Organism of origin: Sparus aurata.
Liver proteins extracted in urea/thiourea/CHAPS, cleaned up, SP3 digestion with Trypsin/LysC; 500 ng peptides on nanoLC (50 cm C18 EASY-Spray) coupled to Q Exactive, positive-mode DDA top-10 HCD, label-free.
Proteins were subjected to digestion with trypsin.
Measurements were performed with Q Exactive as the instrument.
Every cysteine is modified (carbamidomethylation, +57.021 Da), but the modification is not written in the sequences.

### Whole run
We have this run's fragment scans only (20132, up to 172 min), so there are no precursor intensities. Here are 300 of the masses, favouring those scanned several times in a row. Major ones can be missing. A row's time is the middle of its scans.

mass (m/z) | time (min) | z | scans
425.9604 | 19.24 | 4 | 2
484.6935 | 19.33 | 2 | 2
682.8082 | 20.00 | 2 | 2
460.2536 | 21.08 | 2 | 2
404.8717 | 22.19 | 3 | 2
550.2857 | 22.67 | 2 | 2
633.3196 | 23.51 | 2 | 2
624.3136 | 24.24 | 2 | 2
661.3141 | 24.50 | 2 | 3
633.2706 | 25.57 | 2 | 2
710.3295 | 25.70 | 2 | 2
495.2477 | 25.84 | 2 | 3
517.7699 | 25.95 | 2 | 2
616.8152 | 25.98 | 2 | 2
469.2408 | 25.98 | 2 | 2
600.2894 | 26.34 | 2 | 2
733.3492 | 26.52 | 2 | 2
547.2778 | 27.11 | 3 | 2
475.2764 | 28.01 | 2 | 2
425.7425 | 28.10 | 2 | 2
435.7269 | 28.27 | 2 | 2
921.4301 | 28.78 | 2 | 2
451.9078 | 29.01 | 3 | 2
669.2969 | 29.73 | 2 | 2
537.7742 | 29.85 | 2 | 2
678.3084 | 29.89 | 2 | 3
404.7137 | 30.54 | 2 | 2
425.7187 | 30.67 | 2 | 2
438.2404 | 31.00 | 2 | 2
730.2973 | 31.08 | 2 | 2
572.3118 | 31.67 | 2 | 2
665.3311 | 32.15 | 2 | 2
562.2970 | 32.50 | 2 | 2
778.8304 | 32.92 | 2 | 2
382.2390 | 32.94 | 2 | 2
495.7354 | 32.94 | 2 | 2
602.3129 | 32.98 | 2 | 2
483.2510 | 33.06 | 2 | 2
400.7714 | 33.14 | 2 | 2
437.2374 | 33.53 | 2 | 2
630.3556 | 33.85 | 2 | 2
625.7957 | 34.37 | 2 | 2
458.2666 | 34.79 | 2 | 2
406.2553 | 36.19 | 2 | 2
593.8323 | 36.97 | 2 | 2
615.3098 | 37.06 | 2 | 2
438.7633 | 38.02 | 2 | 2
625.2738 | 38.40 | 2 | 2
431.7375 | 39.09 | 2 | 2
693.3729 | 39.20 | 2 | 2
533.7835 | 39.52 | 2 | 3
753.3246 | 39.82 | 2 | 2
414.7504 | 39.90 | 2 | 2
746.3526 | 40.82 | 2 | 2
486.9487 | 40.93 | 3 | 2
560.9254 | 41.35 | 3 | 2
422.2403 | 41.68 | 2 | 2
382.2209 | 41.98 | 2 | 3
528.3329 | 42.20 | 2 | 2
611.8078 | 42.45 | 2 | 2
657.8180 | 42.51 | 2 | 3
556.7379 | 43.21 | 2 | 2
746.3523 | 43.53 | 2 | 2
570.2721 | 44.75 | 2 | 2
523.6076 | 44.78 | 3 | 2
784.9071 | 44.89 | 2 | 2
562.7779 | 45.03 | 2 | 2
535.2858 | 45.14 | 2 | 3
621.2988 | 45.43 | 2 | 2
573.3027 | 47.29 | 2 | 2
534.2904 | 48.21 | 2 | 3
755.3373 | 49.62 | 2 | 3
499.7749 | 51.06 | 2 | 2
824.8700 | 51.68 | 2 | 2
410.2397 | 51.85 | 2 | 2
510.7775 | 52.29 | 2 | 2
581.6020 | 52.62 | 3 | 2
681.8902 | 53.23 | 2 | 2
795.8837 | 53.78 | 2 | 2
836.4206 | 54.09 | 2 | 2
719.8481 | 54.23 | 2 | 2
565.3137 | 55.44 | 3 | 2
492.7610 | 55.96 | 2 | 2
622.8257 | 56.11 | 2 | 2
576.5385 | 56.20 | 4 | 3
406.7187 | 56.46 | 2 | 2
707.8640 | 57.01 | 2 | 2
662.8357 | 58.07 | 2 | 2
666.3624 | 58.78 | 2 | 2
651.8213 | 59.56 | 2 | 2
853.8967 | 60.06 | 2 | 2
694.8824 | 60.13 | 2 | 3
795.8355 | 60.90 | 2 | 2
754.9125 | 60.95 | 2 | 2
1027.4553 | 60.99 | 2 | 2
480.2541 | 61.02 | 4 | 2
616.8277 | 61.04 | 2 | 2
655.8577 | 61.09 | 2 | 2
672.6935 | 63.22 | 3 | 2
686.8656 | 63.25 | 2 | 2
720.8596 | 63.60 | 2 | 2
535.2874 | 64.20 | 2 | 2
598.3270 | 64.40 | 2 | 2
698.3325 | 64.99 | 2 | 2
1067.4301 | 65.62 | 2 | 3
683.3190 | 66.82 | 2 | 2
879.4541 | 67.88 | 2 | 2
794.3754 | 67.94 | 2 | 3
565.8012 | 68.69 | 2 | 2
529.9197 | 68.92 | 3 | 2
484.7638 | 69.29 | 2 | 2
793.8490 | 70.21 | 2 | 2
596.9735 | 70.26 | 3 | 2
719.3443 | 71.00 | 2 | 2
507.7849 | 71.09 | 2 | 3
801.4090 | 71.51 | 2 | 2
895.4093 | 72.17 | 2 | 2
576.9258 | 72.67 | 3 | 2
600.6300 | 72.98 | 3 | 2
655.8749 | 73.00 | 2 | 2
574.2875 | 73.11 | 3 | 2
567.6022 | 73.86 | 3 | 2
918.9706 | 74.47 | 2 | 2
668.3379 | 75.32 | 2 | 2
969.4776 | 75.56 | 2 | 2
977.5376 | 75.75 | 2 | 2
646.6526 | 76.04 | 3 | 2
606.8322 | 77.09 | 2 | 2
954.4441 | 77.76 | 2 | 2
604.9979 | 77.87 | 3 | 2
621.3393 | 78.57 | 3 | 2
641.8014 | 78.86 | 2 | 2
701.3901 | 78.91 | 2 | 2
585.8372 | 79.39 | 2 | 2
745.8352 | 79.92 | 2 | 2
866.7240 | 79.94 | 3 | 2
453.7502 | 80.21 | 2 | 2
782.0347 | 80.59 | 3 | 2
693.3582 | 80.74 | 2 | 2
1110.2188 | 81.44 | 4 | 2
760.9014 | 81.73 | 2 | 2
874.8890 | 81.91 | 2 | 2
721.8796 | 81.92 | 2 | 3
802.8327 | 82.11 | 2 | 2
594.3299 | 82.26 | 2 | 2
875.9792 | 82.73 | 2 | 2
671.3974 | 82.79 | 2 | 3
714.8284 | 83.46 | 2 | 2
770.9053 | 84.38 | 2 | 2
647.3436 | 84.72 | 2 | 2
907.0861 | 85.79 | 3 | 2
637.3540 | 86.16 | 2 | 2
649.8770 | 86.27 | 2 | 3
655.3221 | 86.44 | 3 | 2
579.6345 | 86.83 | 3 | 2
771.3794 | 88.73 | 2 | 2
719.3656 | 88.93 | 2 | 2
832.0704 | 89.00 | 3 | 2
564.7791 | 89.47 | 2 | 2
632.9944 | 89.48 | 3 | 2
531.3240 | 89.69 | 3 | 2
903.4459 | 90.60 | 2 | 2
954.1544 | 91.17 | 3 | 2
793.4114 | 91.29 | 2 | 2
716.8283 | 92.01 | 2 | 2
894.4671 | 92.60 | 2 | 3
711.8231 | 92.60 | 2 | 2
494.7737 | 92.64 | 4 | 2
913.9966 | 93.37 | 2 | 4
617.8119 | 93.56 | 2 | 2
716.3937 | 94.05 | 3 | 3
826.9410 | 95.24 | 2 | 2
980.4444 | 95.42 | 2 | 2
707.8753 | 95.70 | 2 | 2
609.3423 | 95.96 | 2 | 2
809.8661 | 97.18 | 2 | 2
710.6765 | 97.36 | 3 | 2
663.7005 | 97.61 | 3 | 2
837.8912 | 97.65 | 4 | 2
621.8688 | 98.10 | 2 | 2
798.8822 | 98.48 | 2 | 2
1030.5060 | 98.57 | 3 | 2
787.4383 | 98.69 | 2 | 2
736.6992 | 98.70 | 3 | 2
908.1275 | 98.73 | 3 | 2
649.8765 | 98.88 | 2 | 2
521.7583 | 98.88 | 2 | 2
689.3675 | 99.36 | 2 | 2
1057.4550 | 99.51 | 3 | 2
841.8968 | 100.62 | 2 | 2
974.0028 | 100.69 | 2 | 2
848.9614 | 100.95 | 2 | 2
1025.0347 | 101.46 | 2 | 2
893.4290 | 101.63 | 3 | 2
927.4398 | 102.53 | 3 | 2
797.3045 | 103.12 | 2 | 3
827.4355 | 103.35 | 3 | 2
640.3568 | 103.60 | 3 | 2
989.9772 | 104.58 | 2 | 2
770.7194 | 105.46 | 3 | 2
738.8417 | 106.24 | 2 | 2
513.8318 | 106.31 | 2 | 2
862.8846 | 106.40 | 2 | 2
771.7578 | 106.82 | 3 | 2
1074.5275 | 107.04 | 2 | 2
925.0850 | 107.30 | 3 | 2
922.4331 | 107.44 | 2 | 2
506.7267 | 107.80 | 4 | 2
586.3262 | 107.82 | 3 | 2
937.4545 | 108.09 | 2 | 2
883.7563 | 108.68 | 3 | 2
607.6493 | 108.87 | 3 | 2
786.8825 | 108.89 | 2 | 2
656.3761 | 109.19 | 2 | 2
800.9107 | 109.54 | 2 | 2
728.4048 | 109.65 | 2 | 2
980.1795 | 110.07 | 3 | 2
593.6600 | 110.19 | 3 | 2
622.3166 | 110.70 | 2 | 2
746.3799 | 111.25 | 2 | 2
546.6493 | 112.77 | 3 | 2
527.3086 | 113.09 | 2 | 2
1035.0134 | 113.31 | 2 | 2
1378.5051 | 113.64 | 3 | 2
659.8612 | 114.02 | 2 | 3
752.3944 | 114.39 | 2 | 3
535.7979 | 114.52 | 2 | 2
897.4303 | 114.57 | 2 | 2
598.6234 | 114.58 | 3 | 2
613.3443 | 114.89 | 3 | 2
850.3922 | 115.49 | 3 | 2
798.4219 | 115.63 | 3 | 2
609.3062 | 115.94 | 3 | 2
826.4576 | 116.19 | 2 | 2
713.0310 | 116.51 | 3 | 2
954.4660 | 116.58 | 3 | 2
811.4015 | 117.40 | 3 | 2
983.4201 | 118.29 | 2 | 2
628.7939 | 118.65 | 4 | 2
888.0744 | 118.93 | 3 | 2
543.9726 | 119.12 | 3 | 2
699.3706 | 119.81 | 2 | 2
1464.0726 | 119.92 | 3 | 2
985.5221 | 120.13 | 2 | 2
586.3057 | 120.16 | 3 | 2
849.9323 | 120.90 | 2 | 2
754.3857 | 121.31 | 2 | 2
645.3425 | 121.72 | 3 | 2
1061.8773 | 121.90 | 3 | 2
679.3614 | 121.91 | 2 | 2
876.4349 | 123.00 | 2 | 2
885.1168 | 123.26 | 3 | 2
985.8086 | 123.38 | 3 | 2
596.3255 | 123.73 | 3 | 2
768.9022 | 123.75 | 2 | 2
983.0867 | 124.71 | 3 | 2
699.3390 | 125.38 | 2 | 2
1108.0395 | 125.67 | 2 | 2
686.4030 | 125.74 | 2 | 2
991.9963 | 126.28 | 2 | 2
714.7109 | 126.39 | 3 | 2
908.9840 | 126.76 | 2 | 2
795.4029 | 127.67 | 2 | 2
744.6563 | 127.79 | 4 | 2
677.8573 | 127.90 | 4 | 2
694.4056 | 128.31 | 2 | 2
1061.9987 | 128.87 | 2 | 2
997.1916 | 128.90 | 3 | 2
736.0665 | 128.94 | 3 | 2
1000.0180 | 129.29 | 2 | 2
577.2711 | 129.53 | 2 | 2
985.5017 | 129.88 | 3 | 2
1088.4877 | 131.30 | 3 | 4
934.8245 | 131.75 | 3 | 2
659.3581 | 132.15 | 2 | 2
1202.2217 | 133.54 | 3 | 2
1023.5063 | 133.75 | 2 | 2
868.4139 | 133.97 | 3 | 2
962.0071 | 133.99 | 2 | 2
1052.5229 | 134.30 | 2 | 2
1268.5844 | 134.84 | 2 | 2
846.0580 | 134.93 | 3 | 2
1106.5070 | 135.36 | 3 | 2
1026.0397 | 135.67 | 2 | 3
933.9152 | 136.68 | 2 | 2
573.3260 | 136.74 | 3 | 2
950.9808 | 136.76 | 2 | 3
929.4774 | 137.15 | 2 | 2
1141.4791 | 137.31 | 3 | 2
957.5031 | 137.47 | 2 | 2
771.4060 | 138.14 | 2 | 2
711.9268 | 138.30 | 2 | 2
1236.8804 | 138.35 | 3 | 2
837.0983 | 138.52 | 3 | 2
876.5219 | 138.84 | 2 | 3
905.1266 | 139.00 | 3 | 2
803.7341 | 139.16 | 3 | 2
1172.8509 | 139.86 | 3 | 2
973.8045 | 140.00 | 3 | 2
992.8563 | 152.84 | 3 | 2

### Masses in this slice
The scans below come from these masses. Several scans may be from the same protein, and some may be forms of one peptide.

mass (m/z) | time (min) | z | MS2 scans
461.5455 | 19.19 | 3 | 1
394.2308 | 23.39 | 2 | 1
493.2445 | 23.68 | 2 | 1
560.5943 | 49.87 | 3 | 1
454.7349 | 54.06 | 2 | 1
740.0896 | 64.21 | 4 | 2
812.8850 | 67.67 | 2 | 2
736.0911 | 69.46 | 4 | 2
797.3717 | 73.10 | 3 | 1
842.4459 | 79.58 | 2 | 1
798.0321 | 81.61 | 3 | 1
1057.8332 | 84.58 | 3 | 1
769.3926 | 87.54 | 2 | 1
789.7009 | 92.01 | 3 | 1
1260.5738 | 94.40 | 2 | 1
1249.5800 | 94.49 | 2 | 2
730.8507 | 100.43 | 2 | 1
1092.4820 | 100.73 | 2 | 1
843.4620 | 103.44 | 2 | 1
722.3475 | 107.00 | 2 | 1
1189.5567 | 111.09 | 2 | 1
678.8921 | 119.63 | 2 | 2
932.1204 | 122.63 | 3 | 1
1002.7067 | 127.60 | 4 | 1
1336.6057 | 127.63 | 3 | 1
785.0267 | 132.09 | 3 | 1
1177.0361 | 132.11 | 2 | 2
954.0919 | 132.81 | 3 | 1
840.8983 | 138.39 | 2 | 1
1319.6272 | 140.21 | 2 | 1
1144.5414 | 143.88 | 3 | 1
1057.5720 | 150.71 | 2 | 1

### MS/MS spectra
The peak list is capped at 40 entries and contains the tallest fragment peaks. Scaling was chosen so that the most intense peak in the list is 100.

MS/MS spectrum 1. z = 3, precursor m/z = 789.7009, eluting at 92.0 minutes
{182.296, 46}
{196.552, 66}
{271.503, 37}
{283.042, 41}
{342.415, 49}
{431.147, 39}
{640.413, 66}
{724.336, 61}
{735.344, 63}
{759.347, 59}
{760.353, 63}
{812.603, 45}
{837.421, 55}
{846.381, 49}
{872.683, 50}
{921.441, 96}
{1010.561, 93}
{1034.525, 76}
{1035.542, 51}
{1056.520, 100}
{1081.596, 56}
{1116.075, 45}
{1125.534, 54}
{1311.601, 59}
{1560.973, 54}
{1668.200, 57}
ID: HGTELWLDCQAPLSPTSPDDK
Match confidence: 0.90
Protein: ADP-ribosylation factor GTPase-activating protein 3 (ARFGAP3, A0A671VU95)
Labelled peaks: 724.34 -> b6; 759.35 -> y7; 837.42 -> b7; 846.38 -> y8; 1056.52 -> y10

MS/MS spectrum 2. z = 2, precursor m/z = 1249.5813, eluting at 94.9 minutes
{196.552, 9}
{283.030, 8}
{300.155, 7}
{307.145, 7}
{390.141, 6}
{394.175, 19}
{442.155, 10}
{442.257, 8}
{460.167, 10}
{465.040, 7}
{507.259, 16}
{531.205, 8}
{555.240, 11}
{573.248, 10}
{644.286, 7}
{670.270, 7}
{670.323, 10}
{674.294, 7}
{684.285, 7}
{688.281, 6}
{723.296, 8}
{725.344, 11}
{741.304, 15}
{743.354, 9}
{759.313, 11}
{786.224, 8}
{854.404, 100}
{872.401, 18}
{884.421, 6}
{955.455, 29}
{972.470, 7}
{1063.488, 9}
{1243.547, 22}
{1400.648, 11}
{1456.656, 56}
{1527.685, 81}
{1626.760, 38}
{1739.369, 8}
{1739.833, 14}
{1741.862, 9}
ID: EVASEGDALVAGGVCQTPSYLSCK
Match confidence: 0.99
Protein: Betaine homocysteine methyltransferase (BHMT, Q1KMD2)
Labelled peaks: 300.16 -> b3; 307.15 -> y2; 390.14 -> internal CQT; 394.18 -> y3; 507.26 -> y4; 555.24 -> b6-H2O; 573.25 -> b6; 670.27 -> b7-H2O; 670.32 -> y5; 688.28 -> b7; 741.30 -> b8-H2O; 759.31 -> b8; 854.40 -> y7; 872.40 -> b9; 955.46 -> y8; 1243.55 -> y10; 1456.66 -> y13; 1527.69 -> y14; 1626.76 -> y15; 1739.83 -> y16

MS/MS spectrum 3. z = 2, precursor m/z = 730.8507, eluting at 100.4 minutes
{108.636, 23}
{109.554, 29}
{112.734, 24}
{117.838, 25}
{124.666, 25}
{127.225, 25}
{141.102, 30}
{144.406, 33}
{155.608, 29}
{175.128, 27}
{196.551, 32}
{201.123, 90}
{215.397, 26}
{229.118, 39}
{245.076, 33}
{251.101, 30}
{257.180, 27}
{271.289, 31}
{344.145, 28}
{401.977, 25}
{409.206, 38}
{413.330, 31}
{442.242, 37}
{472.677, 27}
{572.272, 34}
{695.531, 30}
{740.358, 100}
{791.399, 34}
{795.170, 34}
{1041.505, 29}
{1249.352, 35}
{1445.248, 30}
ID: VEDYTLPAYFDK
Match confidence: 0.90
Protein: Cytochrome c oxidase subunit 4 (COX4I1, A0A671UYJ8)
Labelled peaks: 201.12 -> a2; 229.12 -> b2; 344.15 -> b3; 409.21 -> y3; 572.27 -> y4; 740.36 -> y6

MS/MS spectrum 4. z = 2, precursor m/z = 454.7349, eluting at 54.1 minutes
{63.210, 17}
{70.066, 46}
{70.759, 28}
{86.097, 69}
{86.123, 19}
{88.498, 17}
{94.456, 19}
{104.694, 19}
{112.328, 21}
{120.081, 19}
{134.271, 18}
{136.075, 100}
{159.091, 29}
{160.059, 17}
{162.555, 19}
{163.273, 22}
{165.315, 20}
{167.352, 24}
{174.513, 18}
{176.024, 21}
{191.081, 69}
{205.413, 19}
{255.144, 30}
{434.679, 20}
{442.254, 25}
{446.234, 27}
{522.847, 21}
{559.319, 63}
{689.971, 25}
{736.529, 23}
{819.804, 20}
ID: YWISSPR
Match confidence: 0.55
Protein: Sushi domain-containing protein (A0A671VP38), if the peptide is right
Labelled peaks: 70.07 -> Imm-P; 86.10 -> Imm-L/I; 136.08 -> Imm-Y; 159.09 -> Imm-W; 255.14 -> y2-NH3; 446.23 -> y4; 559.32 -> y5

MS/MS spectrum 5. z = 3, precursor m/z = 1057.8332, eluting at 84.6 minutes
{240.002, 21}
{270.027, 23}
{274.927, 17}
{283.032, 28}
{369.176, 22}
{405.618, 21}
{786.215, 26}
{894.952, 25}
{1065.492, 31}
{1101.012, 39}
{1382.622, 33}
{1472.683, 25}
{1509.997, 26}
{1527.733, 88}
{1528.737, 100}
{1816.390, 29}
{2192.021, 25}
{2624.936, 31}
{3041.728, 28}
ID: EVASEGDALVAGGVCQTPSYLSCKSETEVK
Match confidence: 0.60
Protein: Betaine homocysteine methyltransferase (BHMT, Q1KMD2), if the peptide is right
Labelled peaks: 369.18 -> b4-H2O; 1065.49 -> y19++; 1101.01 -> y20++; 1527.73 -> y13; 1528.74 -> y13 13C; 2192.02 -> b22

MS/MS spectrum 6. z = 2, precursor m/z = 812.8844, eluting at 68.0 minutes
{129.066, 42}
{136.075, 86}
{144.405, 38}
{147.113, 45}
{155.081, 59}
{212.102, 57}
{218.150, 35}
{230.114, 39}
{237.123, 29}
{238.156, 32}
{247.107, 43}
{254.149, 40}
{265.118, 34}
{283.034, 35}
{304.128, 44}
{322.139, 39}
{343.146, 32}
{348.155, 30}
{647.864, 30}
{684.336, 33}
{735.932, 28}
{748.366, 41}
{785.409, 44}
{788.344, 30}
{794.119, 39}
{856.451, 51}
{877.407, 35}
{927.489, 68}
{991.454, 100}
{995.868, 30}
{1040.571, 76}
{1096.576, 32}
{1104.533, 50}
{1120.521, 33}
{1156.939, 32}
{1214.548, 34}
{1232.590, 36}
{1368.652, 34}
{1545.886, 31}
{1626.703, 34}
ID: YTGAQINEAACDLAK
Match confidence: 0.99
Protein: Betaine homocysteine methyltransferase (BHMT, Q1KMD2)
Labelled peaks: 136.08 -> Imm-Y; 147.11 -> y1; 212.10 -> internal TGA-H2O; 218.15 -> y2; 230.11 -> internal TGA; 237.12 -> a2; 247.11 -> b2-H2O; 265.12 -> b2; 304.13 -> b3-H2O; 322.14 -> b3; 748.37 -> b7; 877.41 -> b8; 991.45 -> y9; 1104.53 -> y10; 1232.59 -> y11
Likely also present: GADSPGVLAAVDSTVHK/2 at m/z 812.42, with 129.07 -> b2; 785.41 -> y7; 856.45 -> y8; 927.49 -> y9; 1040.57 -> y10

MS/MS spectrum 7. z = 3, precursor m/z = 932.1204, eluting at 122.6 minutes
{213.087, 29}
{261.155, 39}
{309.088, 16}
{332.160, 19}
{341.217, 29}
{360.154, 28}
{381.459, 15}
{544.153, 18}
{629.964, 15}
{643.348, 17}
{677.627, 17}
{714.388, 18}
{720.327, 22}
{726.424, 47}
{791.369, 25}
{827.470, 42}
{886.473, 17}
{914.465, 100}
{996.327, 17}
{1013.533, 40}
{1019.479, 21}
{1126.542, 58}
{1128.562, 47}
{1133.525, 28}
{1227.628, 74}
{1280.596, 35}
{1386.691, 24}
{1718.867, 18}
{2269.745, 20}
ID: RTTVNAAAEPDFLQFNDLACEAVGGK
Match confidence: 0.90
Protein: Allantoate amidinohydrolase (S4W3N7)
Labelled peaks: 213.09 -> internal PD; 261.16 -> y3; 360.15 -> internal PDF; 643.35 -> b6; 714.39 -> b7; 720.33 -> y7; 791.37 -> y8; 886.47 -> a9; 914.47 -> b9; 1019.48 -> y10; 1126.54 -> b11; 1133.53 -> y11; 1280.60 -> y12; 1386.69 -> b13
Likely also present: AFTGFIVDADTPGIQVGR/2 at m/z 932.48, with 726.42 -> y7; 827.47 -> y8; 1013.53 -> y10; 1128.56 -> y11; 1227.63 -> y12

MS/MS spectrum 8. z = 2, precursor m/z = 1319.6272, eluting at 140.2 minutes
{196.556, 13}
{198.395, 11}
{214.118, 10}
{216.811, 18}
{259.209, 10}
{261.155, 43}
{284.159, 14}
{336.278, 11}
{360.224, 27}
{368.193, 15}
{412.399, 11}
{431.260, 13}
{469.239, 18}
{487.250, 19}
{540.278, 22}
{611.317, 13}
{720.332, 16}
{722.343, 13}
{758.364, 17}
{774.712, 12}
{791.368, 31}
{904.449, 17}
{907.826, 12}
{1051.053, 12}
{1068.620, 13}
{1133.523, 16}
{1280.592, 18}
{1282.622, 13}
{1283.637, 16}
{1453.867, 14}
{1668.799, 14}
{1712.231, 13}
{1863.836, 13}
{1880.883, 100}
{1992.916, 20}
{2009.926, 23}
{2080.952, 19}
Relative to scan 7, the neutral mass is about 156.10 Da lighter. The peaks in common include that scan's y3, y7, y8, y11 and y12. Shifted by that mass: that scan's b6 to 487.25 (b5 here), b9 to 758.36 (b8 here).
ID: TTVNAAAEPDFLQFNDLACEAVGGK
Match confidence: 0.99
Protein: Allantoate amidinohydrolase (S4W3N7)
Labelled peaks: 214.12 -> internal VN; 261.16 -> y3; 284.16 -> b3-H2O; 360.22 -> y4; 431.26 -> y5; 469.24 -> b5-H2O; 487.25 -> b5; 540.28 -> b6-H2O; 611.32 -> b7-H2O; 720.33 -> y7; 758.36 -> b8; 791.37 -> y8; 904.45 -> y9; 1133.52 -> y11; 1280.59 -> y12; 1668.80 -> y15; 1863.84 -> y17-NH3; 1880.88 -> y17; 2009.93 -> y18; 2080.95 -> y19

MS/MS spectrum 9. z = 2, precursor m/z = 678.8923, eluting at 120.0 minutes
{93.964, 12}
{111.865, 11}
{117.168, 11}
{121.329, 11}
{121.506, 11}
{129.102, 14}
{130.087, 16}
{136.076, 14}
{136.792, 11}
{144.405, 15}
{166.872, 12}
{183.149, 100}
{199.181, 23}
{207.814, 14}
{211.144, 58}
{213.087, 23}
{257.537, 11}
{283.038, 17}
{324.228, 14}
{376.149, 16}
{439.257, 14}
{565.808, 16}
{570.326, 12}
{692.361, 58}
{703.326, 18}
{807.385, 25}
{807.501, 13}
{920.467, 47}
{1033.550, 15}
ID: LLPILDPDYVAK
Match confidence: 0.90
Protein: Short chain dehydrogenase/reductase family 16C, member 5a (SDR16C5, A0A671UCQ9)
Labelled peaks: 129.10 -> y1-H2O; 130.09 -> y1-NH3; 136.08 -> Imm-Y; 199.18 -> a2; 324.23 -> b3; 376.15 -> internal PDY; 439.26 -> internal PILD; 565.81 -> y10++; 692.36 -> y6; 807.39 -> y7; 920.47 -> y8; 1033.55 -> y9

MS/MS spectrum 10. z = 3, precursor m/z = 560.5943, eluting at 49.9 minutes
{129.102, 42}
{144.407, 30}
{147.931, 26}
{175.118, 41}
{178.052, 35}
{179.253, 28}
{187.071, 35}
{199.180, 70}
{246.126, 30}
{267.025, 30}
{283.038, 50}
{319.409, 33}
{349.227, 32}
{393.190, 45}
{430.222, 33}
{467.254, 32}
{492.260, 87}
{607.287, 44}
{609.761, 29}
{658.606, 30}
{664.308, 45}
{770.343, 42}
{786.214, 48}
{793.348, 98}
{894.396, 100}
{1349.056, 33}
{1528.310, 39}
ID: CLRPCTVDADVMSR
Match confidence: 0.90
Protein: Sushi domain-containing protein (A0A671VP38)
Labelled peaks: 175.12 -> y1; 246.13 -> a2; 393.19 -> y3; 430.22 -> b3; 492.26 -> y4; 607.29 -> y5; 770.34 -> b6-H2O; 793.35 -> y7

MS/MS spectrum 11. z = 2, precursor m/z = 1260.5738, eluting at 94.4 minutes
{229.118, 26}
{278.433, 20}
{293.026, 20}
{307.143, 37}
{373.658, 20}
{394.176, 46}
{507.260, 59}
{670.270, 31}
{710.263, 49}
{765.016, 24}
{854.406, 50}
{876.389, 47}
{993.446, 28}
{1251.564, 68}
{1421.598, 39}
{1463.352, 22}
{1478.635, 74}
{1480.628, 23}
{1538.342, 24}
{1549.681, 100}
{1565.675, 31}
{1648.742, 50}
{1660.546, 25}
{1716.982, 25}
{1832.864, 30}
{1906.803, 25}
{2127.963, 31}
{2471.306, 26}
ID: not identified

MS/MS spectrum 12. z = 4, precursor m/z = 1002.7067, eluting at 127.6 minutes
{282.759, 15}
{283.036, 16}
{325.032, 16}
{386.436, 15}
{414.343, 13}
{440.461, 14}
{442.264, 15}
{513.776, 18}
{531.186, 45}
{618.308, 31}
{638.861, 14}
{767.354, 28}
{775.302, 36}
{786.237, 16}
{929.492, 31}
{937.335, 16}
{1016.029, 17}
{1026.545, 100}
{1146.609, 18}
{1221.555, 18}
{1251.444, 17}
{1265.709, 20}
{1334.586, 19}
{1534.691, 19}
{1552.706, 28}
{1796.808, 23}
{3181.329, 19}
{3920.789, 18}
ID: GNAAVECLAHGQWSAPFPTCGDPLGCNNPPTLADGDIK
Match confidence: 0.60
Protein: a variant or close relative of Sushi domain-containing protein (A0A671VP38), if the peptide is right
Labelled peaks: 513.78 -> y10++; 531.19 -> internal PTCGD; 618.31 -> y6; 929.49 -> y9; 1026.55 -> y10; 1534.69 -> b15-H2O; 1552.71 -> b15; 1796.81 -> b17

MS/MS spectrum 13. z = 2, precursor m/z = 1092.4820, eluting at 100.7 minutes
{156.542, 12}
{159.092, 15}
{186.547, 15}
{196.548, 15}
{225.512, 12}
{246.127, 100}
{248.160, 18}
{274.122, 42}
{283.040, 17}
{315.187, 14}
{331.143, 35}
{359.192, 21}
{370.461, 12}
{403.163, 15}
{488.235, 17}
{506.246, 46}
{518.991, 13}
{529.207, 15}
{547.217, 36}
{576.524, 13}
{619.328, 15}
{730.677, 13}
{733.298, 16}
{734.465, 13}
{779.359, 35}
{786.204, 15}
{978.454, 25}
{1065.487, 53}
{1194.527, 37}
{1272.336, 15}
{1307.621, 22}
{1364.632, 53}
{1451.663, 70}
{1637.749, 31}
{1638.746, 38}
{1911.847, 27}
ID: CLGSEWSGLESAQCIEETK
Match confidence: 0.99
Protein: Sushi domain-containing protein (A0A671VP38)
Labelled peaks: 159.09 -> Imm-W; 246.13 -> a2; 248.16 -> y2; 274.12 -> b2; 331.14 -> b3; 359.19 -> y3-H2O; 403.16 -> internal SEW; 488.24 -> y4-H2O; 506.25 -> y4; 529.21 -> b5-H2O; 547.22 -> b5; 619.33 -> y5; 733.30 -> b6; 779.36 -> y6; 978.45 -> y8; 1065.49 -> y9; 1194.53 -> y10; 1307.62 -> y11; 1364.63 -> y12; 1451.66 -> y13; 1637.75 -> y14; 1638.75 -> y14 13C

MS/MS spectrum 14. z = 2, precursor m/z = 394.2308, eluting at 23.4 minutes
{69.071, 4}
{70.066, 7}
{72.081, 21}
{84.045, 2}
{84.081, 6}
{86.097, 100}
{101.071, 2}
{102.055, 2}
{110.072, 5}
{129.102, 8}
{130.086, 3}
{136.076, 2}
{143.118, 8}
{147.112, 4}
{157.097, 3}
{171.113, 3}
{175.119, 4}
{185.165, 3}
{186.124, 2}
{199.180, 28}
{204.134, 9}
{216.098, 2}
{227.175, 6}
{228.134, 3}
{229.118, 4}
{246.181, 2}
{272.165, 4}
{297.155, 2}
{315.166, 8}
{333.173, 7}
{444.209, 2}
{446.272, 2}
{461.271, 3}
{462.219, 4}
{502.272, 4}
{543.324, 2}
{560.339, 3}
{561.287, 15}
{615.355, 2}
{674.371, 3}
ID: IIVEEGK
Match confidence: 0.98
Protein: Cofilin 2 (muscle) (CFL2, A0A671YIH5)
Labelled peaks: 72.08 -> Imm-V; 84.05 -> Imm-E-H2O; 84.08 -> Imm-K-NH3; 86.10 -> Imm-L/I; 102.06 -> Imm-E; 129.10 -> y1-H2O; 130.09 -> y1-NH3; 147.11 -> y1; 186.12 -> y2-H2O; 199.18 -> a2; 204.13 -> y2; 227.18 -> b2; 229.12 -> internal VE; 315.17 -> y3-H2O; 333.17 -> y3; 444.21 -> y4-H2O; 462.22 -> y4; 561.29 -> y5; 674.37 -> y6

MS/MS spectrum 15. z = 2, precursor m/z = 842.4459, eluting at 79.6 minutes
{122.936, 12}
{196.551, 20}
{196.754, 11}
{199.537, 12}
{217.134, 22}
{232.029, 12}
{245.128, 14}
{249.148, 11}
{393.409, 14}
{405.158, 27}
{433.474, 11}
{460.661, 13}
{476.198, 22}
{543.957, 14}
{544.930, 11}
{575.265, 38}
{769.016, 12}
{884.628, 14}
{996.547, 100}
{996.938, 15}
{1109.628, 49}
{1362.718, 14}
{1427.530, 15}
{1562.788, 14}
ID: PFCAVLPEIQKPER
Match confidence: 0.90
Protein: Protein transport protein SEC61 subunit alpha (SEC61A1, A0A671W4K6)
Labelled peaks: 217.13 -> a2; 245.13 -> b2; 405.16 -> b3; 476.20 -> b4; 575.27 -> b5; 996.55 -> y8; 1109.63 -> y9; 1362.72 -> b12-H2O

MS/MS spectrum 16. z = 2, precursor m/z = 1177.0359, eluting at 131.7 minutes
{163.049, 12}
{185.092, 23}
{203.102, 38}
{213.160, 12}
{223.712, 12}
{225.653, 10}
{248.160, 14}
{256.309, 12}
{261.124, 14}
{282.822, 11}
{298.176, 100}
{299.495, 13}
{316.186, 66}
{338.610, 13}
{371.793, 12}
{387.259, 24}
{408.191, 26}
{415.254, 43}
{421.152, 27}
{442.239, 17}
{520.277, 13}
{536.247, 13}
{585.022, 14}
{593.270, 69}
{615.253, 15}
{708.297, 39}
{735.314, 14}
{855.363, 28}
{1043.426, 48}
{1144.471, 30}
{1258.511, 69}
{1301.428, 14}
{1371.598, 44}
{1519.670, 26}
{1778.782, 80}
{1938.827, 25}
ID: TTIVCPYFINTGMFDGCQTK
Match confidence: 0.99
Protein: Short chain dehydrogenase/reductase family 16C, member 5a (SDR16C5, A0A671UCQ9)
Labelled peaks: 185.09 -> b2-H2O; 203.10 -> b2; 213.16 -> internal IV; 248.16 -> y2; 261.12 -> internal PY; 298.18 -> b3-H2O; 316.19 -> b3; 387.26 -> a4; 408.19 -> internal PYF; 415.25 -> b4; 421.15 -> internal CPY; 536.25 -> y4; 593.27 -> y5; 708.30 -> y6; 855.36 -> y7; 1043.43 -> y9; 1144.47 -> y10; 1258.51 -> y11; 1371.60 -> y12; 1778.78 -> y15; 1938.83 -> y16

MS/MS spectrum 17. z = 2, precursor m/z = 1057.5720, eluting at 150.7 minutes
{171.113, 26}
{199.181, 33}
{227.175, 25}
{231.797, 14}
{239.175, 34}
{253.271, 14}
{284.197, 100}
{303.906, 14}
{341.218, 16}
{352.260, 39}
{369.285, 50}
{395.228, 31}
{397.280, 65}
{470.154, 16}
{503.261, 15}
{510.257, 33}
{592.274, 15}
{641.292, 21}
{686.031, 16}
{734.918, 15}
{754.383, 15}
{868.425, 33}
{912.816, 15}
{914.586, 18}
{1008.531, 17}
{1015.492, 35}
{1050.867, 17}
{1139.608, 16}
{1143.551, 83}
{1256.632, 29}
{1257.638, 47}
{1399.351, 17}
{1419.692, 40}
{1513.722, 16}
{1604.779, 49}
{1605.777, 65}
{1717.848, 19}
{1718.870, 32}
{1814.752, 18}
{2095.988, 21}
ID: LGILLGQYLGAFNLMDTFK
Match confidence: 0.99
Protein: Short chain dehydrogenase/reductase family 16C, member 5a (SDR16C5, A0A671UCQ9)
Labelled peaks: 171.11 -> b2; 199.18 -> internal IL-CO; 227.18 -> internal IL; 284.20 -> b3; 369.29 -> a4; 395.23 -> y3; 397.28 -> b4; 510.26 -> y4; 641.29 -> y5; 754.38 -> y6; 868.43 -> y7; 1015.49 -> y8; 1143.55 -> y10; 1256.63 -> y11; 1419.69 -> y12; 1604.78 -> y14; 1605.78 -> y14 13C; 1717.85 -> y15

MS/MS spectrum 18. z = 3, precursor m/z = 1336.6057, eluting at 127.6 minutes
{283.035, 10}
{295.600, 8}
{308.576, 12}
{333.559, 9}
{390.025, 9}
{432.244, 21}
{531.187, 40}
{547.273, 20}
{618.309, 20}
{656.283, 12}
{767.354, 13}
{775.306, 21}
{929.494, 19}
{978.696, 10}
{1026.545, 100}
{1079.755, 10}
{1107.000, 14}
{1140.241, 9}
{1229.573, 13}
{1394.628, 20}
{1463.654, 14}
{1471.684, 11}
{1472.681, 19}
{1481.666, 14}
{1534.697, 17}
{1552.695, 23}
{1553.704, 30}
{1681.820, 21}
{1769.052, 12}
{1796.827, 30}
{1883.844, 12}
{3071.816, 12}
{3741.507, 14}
ID: GNAAVECLAHGQWSAPFPTCGDPLGCNNPPTLADGDIK
Match confidence: 0.90
Protein: a variant or close relative of Sushi domain-containing protein (A0A671VP38)
Labelled peaks: 432.24 -> y4; 531.19 -> internal PTCGD; 547.27 -> y5; 618.31 -> y6; 656.28 -> internal PLGCNN; 929.49 -> y9; 1026.55 -> y10; 1394.63 -> b13; 1463.65 -> b14-H2O; 1471.68 -> y14; 1472.68 -> y14 13C; 1481.67 -> b14; 1534.70 -> b15-H2O; 1552.70 -> b15; 1553.70 -> b15 13C; 1681.82 -> y16; 1796.83 -> b17

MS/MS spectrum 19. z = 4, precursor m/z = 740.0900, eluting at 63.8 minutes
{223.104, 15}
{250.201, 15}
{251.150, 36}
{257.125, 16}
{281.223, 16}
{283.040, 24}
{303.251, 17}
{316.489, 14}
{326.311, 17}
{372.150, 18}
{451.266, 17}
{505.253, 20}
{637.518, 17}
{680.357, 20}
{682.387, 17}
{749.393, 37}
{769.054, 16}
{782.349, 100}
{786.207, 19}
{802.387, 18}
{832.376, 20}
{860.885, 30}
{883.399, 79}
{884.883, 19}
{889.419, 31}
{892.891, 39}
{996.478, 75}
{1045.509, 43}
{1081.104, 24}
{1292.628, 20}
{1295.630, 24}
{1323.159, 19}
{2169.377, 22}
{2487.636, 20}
ID: TGGKPVAASMCIGPEGDM[+15.9949]HGVSPAECAVR
Match confidence: 0.40
Other contenders: TGGKPVAASM[+15.9949]CIGPEGDMHGVSPAECAVR 0.15
Positional isomers that this scan does not fully resolve.
Protein: Betaine homocysteine methyltransferase (BHMT, Q1KMD2), if the peptide is right
Labelled peaks (top candidate): 505.25 -> y4; 682.39 -> b8; 802.39 -> y7; 860.89 -> y17-CH4SO++; 889.42 -> y8; 892.89 -> y17++; 1045.51 -> y10

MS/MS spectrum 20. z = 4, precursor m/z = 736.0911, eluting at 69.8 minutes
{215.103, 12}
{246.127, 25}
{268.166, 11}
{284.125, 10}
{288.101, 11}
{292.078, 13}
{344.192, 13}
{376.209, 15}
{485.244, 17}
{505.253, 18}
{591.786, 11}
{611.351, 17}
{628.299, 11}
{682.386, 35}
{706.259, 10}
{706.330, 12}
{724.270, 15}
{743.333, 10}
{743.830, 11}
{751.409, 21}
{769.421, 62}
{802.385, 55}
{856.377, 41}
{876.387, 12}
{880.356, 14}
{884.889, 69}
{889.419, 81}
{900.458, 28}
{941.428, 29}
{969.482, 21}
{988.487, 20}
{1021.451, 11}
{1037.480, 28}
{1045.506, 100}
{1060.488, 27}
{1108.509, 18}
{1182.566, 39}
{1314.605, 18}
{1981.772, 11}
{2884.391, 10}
ID: TGGKPVAASMCIGPEGDMHGVSPAECAVR
Match confidence: 0.99
Protein: Betaine homocysteine methyltransferase (BHMT, Q1KMD2)
Labelled peaks: 268.17 -> internal PVA; 284.13 -> internal GPE; 292.08 -> internal MC; 344.19 -> b4; 376.21 -> b9-H2O++; 505.25 -> y4; 591.79 -> y11++; 611.35 -> b7; 682.39 -> b8; 743.33 -> y14++; 743.83 -> y14++ 13C; 751.41 -> b9-H2O; 769.42 -> b9; 802.39 -> y7; 856.38 -> y16++; 884.89 -> y17++; 889.42 -> y8; 900.46 -> b10; 941.43 -> y18++; 988.49 -> y9; 1021.45 -> y19++; 1045.51 -> y10; 1060.49 -> b11; 1182.57 -> y11

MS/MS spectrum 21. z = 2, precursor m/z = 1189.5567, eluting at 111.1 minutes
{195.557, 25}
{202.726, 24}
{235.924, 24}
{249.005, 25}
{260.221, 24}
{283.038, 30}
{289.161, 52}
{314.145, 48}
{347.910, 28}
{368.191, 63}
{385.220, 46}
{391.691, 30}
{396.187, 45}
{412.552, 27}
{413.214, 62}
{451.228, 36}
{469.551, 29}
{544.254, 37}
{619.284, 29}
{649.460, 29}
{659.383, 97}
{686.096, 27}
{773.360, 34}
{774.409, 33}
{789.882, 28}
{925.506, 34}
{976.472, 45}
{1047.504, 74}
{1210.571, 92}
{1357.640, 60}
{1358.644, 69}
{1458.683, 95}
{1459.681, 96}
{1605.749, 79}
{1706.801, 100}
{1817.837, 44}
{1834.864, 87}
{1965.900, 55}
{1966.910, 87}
ID: AGANVMQTFTFYASDDKLENR
Match confidence: 0.99
Protein: Betaine homocysteine methyltransferase (BHMT, Q1KMD2)
Labelled peaks: 289.16 -> y2; 314.15 -> b4; 385.22 -> a5; 396.19 -> b5-NH3; 413.21 -> b5; 544.25 -> b6; 659.38 -> y5; 773.36 -> b8; 774.41 -> y6; 976.47 -> y8; 1047.50 -> y9; 1210.57 -> y10; 1357.64 -> y11; 1358.64 -> y11 13C; 1458.68 -> y12; 1459.68 -> y12 13C; 1605.75 -> y13; 1706.80 -> y14; 1817.84 -> y15-NH3; 1834.86 -> y15; 1965.90 -> y16; 1966.91 -> y16 13C

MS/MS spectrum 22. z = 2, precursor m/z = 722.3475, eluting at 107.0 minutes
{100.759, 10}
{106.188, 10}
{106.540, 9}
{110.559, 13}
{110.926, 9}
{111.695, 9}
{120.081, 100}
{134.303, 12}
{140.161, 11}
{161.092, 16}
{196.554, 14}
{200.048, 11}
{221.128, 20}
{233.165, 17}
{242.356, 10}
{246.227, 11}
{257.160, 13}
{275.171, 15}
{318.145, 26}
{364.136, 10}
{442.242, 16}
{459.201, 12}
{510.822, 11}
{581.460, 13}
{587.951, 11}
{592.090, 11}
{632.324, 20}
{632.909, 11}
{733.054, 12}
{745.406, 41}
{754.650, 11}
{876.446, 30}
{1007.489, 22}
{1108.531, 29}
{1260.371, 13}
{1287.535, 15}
ID: TSFTMMIEEVQK
Match confidence: 0.99
Protein: Isochorismatase domain containing 2 (ISOC2, A0A671W7Y1)
Labelled peaks: 120.08 -> Imm-F; 161.09 -> a2; 257.16 -> y2-H2O; 275.17 -> y2; 318.15 -> b3-H2O; 364.14 -> internal TMM; 632.32 -> y5; 745.41 -> y6; 876.45 -> y7; 1007.49 -> y8; 1108.53 -> y9

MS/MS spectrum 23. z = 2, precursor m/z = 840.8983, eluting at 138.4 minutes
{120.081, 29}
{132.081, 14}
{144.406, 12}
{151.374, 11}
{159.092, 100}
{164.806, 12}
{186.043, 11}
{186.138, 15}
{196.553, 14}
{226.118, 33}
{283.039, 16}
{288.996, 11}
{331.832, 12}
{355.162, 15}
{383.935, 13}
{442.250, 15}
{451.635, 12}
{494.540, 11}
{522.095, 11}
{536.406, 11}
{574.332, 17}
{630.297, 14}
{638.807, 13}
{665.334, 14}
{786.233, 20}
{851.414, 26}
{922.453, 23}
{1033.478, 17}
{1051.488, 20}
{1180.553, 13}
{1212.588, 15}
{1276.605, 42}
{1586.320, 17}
ID: AFWPQEAWSQFAGR
Match confidence: 0.90
Protein: Squalene synthase (FDFT1, A0A671TXG3)
Labelled peaks: 120.08 -> Imm-F; 159.09 -> Imm-W; 226.12 -> internal PQ; 355.16 -> internal PQE; 630.30 -> b5; 638.81 -> y11++; 665.33 -> y6; 851.41 -> y7; 922.45 -> y8; 1033.48 -> y9-H2O; 1051.49 -> y9; 1276.61 -> y11

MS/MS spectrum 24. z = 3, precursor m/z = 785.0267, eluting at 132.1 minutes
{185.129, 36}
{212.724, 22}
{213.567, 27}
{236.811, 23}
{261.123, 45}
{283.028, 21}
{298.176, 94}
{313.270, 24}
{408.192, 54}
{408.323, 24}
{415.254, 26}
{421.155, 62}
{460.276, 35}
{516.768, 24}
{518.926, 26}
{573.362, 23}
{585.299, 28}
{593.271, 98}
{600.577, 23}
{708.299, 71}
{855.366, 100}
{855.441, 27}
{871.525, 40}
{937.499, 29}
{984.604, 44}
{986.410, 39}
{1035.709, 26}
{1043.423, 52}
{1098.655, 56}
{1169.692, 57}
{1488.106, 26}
The same neutral mass as scan 16, in a different charge state and at about the same time. The peaks in common include that scan's b4, y5, y6, y7 and y9.
ID: TTIVCPYFINTGMFDGCQTK
Match confidence: 0.90
Protein: Short chain dehydrogenase/reductase family 16C, member 5a (SDR16C5, A0A671UCQ9)
Labelled peaks: 298.18 -> b3-H2O; 408.19 -> internal PYF; 415.25 -> b4; 421.16 -> internal CPY; 593.27 -> y5; 708.30 -> y6; 855.37 -> y7; 986.41 -> y8; 1043.42 -> y9
Likely also present: LASQANIAQVLAELK/2 at m/z 784.95, with 185.13 -> b2; 460.28 -> y4; 573.36 -> y5; 585.30 -> b6; 871.53 -> y8; 984.60 -> y9; 1098.66 -> y10; 1169.69 -> y11

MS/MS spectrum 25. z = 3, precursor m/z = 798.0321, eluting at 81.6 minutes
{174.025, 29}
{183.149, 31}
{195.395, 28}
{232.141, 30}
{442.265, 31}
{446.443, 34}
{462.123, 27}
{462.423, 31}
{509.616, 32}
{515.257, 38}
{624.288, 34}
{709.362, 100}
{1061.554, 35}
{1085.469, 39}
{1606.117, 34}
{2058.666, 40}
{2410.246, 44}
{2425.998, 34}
ID: WSNHVPICEALSCEPPPADGR
Match confidence: 0.90
Protein: Sushi domain-containing protein (A0A671VP38)
Labelled peaks: 232.14 -> y2; 515.26 -> y5; 624.29 -> b5; 709.36 -> y7; 1085.47 -> y10

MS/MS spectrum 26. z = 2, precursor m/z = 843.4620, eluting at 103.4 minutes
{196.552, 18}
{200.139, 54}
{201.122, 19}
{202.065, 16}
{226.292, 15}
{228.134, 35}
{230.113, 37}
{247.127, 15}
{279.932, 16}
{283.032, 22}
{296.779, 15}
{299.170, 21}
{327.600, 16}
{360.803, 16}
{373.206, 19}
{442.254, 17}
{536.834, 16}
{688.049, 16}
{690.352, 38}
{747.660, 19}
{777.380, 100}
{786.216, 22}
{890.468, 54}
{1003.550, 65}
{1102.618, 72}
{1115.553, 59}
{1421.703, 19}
ID: NIAGEVVLISGSGSGIGR
Match confidence: 0.90
Protein: Short chain dehydrogenase/reductase family 16C, member 5a (SDR16C5, A0A671UCQ9)
Labelled peaks: 200.14 -> a2; 201.12 -> internal IS; 228.13 -> b2; 299.17 -> b3; 690.35 -> y8; 777.38 -> y9; 890.47 -> y10; 1003.55 -> y11; 1102.62 -> y12

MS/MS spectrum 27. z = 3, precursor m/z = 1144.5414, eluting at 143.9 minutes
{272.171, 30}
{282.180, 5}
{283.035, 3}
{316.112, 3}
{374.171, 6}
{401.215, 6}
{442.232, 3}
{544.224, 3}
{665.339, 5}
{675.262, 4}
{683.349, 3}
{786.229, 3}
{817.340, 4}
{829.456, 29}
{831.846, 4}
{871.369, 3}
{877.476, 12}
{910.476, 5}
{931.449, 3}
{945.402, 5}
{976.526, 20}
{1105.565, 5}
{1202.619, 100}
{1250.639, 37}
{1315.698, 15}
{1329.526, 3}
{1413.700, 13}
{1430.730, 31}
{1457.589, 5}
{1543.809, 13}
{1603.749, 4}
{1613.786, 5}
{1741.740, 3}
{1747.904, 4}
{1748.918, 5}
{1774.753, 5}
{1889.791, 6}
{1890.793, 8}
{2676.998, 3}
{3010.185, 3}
ID: VQPLAYHTPDCNCQGFIDLPEFPFALEPR
Match confidence: 0.90
Protein: Betaine homocysteine methyltransferase (BHMT, Q1KMD2)
Labelled peaks: 272.17 -> y2; 282.18 -> internal PLA; 374.17 -> internal PEF; 401.22 -> y3; 683.35 -> internal PLAYHT; 829.46 -> y7; 871.37 -> b15++; 910.48 -> b8; 976.53 -> y8; 1105.57 -> y9; 1202.62 -> y10; 1315.70 -> y11; 1413.70 -> y12-NH3; 1430.73 -> y12; 1543.81 -> y13; 1741.74 -> b15; 1747.90 -> y15; 1748.92 -> y15 13C

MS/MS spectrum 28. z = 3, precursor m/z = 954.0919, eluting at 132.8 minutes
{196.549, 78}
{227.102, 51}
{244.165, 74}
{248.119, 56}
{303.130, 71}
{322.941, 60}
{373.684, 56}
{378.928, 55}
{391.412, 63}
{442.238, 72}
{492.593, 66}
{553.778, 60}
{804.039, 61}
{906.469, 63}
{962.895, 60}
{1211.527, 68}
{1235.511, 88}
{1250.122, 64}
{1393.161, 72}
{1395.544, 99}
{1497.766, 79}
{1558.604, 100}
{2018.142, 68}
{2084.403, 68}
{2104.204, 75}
ID: SNTEILFGPTEIYCDESGSWSGDAPK
Match confidence: 0.60
Protein: Sushi domain-containing protein (A0A671VP38), if the peptide is right
Labelled peaks: 244.17 -> y2; 303.13 -> b3; 1235.51 -> y12; 1395.54 -> y13; 1558.60 -> y14

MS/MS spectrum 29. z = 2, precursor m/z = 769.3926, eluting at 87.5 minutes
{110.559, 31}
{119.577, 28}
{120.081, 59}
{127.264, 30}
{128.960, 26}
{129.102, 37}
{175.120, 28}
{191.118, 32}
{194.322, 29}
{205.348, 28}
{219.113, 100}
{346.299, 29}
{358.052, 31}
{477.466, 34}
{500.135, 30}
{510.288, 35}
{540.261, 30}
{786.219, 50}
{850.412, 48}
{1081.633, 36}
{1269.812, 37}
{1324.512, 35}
ID: no reliable match

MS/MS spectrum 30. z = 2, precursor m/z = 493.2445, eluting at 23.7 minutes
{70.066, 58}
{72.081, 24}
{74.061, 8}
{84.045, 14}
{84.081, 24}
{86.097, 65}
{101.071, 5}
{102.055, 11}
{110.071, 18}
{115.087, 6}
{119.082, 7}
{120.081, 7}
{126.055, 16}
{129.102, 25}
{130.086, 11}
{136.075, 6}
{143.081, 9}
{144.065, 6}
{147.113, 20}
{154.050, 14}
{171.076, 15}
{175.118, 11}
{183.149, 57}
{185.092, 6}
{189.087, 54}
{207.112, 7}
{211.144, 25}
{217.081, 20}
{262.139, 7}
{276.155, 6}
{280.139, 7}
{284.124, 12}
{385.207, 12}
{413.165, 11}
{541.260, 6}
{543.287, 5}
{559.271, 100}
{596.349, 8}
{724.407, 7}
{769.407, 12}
ID: SEPLPGEEK
Match confidence: 0.98
Protein: carnitine O-palmitoyltransferase (CPT1A, A0A671XSC0)
Labelled peaks: 70.07 -> Imm-P; 84.05 -> Imm-E-H2O; 84.08 -> Imm-K-NH3; 86.10 -> Imm-L/I; 102.06 -> Imm-E; 129.10 -> y1-H2O; 130.09 -> y1-NH3; 147.11 -> y1; 183.15 -> internal PL-CO; 189.09 -> a2; 211.14 -> internal PL; 217.08 -> b2; 276.16 -> y2; 280.14 -> y5++; 284.12 -> internal PGE; 385.21 -> y7++; 413.17 -> internal PGEE; 541.26 -> y5-H2O; 559.27 -> y5; 769.41 -> y7

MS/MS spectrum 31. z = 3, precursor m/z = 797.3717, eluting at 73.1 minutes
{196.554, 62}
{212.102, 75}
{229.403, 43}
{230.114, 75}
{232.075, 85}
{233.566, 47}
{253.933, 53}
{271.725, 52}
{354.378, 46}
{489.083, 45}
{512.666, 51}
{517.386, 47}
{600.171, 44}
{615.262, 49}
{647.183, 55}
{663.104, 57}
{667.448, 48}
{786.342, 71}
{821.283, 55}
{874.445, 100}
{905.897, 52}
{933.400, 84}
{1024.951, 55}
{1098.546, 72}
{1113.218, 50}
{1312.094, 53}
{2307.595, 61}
ID: ASAITFDNDDLESHPATSEEIK
Match confidence: 0.60
Protein: pre-rRNA processing protein FTSJ3 (FTSJ3, A0A671UWL5), if the peptide is right
Labelled peaks: 212.10 -> b3-H2O; 230.11 -> b3; 615.26 -> internal PATSEE; 874.45 -> y8; 1098.55 -> y10

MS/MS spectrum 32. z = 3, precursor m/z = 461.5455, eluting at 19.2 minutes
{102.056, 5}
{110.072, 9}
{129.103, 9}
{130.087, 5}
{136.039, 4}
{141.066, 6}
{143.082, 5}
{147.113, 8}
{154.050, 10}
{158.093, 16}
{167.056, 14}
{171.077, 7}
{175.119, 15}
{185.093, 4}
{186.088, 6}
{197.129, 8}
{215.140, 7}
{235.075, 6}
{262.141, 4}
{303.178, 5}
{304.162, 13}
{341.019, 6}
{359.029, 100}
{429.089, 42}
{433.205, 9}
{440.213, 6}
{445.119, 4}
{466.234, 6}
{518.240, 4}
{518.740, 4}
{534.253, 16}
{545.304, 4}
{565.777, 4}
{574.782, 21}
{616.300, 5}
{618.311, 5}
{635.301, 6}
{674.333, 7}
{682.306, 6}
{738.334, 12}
ID: SM[+15.9949]IRDETTEER
Match confidence: 0.99
Protein: carnitine O-palmitoyltransferase (CPT1A, A0A671XSC0)
Labelled peaks: 102.06 -> Imm-E; 158.09 -> y1-NH3; 171.08 -> b2-CH4SO; 175.12 -> y1; 235.08 -> b2; 304.16 -> y2; 433.21 -> y3; 440.21 -> p-CH4SO+++; 518.24 -> y8++; 518.74 -> y8++ 13C; 534.25 -> y4; 565.78 -> y9-H2O++; 574.78 -> y9++; 635.30 -> y5

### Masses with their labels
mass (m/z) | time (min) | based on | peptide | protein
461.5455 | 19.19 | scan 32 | SM[+15.9949]IRDETTEER | CPT1A
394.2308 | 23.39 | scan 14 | IIVEEGK | CFL2
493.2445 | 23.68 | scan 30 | SEPLPGEEK | CPT1A
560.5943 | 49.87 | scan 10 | CLRPCTVDADVMSR | Sushi domain-containing protein (A0A671VP38)
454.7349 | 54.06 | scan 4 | YWISSPR (uncertain) | Sushi domain-containing protein (A0A671VP38), if the peptide is right
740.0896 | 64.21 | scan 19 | TGGKPVAASMCIGPEGDM[+15.9949]HGVSPAECAVR (only a guess) | BHMT, if the peptide is right
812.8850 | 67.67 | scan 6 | YTGAQINEAACDLAK | BHMT
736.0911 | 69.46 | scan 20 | TGGKPVAASMCIGPEGDMHGVSPAECAVR | BHMT
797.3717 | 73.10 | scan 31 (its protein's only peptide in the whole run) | ASAITFDNDDLESHPATSEEIK (uncertain) | FTSJ3, if the peptide is right (rests on one peptide)
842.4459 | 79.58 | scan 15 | PFCAVLPEIQKPER | SEC61A1
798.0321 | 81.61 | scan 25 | WSNHVPICEALSCEPPPADGR | Sushi domain-containing protein (A0A671VP38)
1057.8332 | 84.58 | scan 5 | EVASEGDALVAGGVCQTPSYLSCKSETEVK (uncertain) | BHMT, if the peptide is right
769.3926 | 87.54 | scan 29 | not assigned | -
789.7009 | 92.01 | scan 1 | HGTELWLDCQAPLSPTSPDDK | ARFGAP3
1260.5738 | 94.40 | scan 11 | not assigned | -
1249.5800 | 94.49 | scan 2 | EVASEGDALVAGGVCQTPSYLSCK | BHMT
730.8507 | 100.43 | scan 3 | VEDYTLPAYFDK | COX4I1
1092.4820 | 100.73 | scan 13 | CLGSEWSGLESAQCIEETK | Sushi domain-containing protein (A0A671VP38)
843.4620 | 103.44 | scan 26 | NIAGEVVLISGSGSGIGR | SDR16C5
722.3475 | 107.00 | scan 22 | TSFTMMIEEVQK | ISOC2
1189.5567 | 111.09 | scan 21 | AGANVMQTFTFYASDDKLENR | BHMT
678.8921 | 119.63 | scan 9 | LLPILDPDYVAK | SDR16C5
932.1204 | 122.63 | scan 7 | RTTVNAAAEPDFLQFNDLACEAVGGK | Allantoate amidinohydrolase (S4W3N7)
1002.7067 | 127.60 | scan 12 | GNAAVECLAHGQWSAPFPTCGDPLGCNNPPTLADGDIK (uncertain) | a variant or close relative of Sushi domain-containing protein (A0A671VP38), if the peptide is right
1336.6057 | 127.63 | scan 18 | GNAAVECLAHGQWSAPFPTCGDPLGCNNPPTLADGDIK | a variant or close relative of Sushi domain-containing protein (A0A671VP38)
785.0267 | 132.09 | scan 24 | TTIVCPYFINTGMFDGCQTK | SDR16C5
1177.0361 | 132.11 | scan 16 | TTIVCPYFINTGMFDGCQTK | SDR16C5
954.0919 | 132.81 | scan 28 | SNTEILFGPTEIYCDESGSWSGDAPK (uncertain) | Sushi domain-containing protein (A0A671VP38), if the peptide is right
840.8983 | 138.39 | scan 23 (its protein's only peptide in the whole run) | AFWPQEAWSQFAGR | FDFT1 (rests on one peptide)
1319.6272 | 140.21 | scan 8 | TTVNAAAEPDFLQFNDLACEAVGGK | Allantoate amidinohydrolase (S4W3N7)
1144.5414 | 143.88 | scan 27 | VQPLAYHTPDCNCQGFIDLPEFPFALEPR | BHMT
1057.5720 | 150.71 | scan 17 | LGILLGQYLGAFNLMDTFK | SDR16C5

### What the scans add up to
- Scans 2, 6, 20, 21 and 27: 5 peptides of Betaine homocysteine methyltransferase (BHMT, Q1KMD2). These scans cover residues 61-81, 87-125, 169-197 and 239-267 of its 401 residues. Scans 5 and 19 may belong here too.
- Scans 7 and 8: 2 peptides of Allantoate amidinohydrolase (S4W3N7). These scans cover residues 5-30 of its 399 residues.
- Scans 9, 16, 17, 24 and 26: 4 peptides of Short chain dehydrogenase/reductase family 16C, member 5a (SDR16C5, A0A671UCQ9). These scans cover residues 33-50, 214-233, 237-248 and 281-299 of its 306 residues.
- Scans 10, 13, 18 and 25: 4 peptides of Sushi domain-containing protein (A0A671VP38) or of its close relatives. Scans 4, 12 and 28 may belong here too.
- Scans 30 and 32: 2 peptides of carnitine O-palmitoyltransferase (CPT1A, A0A671XSC0). These scans cover residues 376-384 and 623-633 of its 776 residues.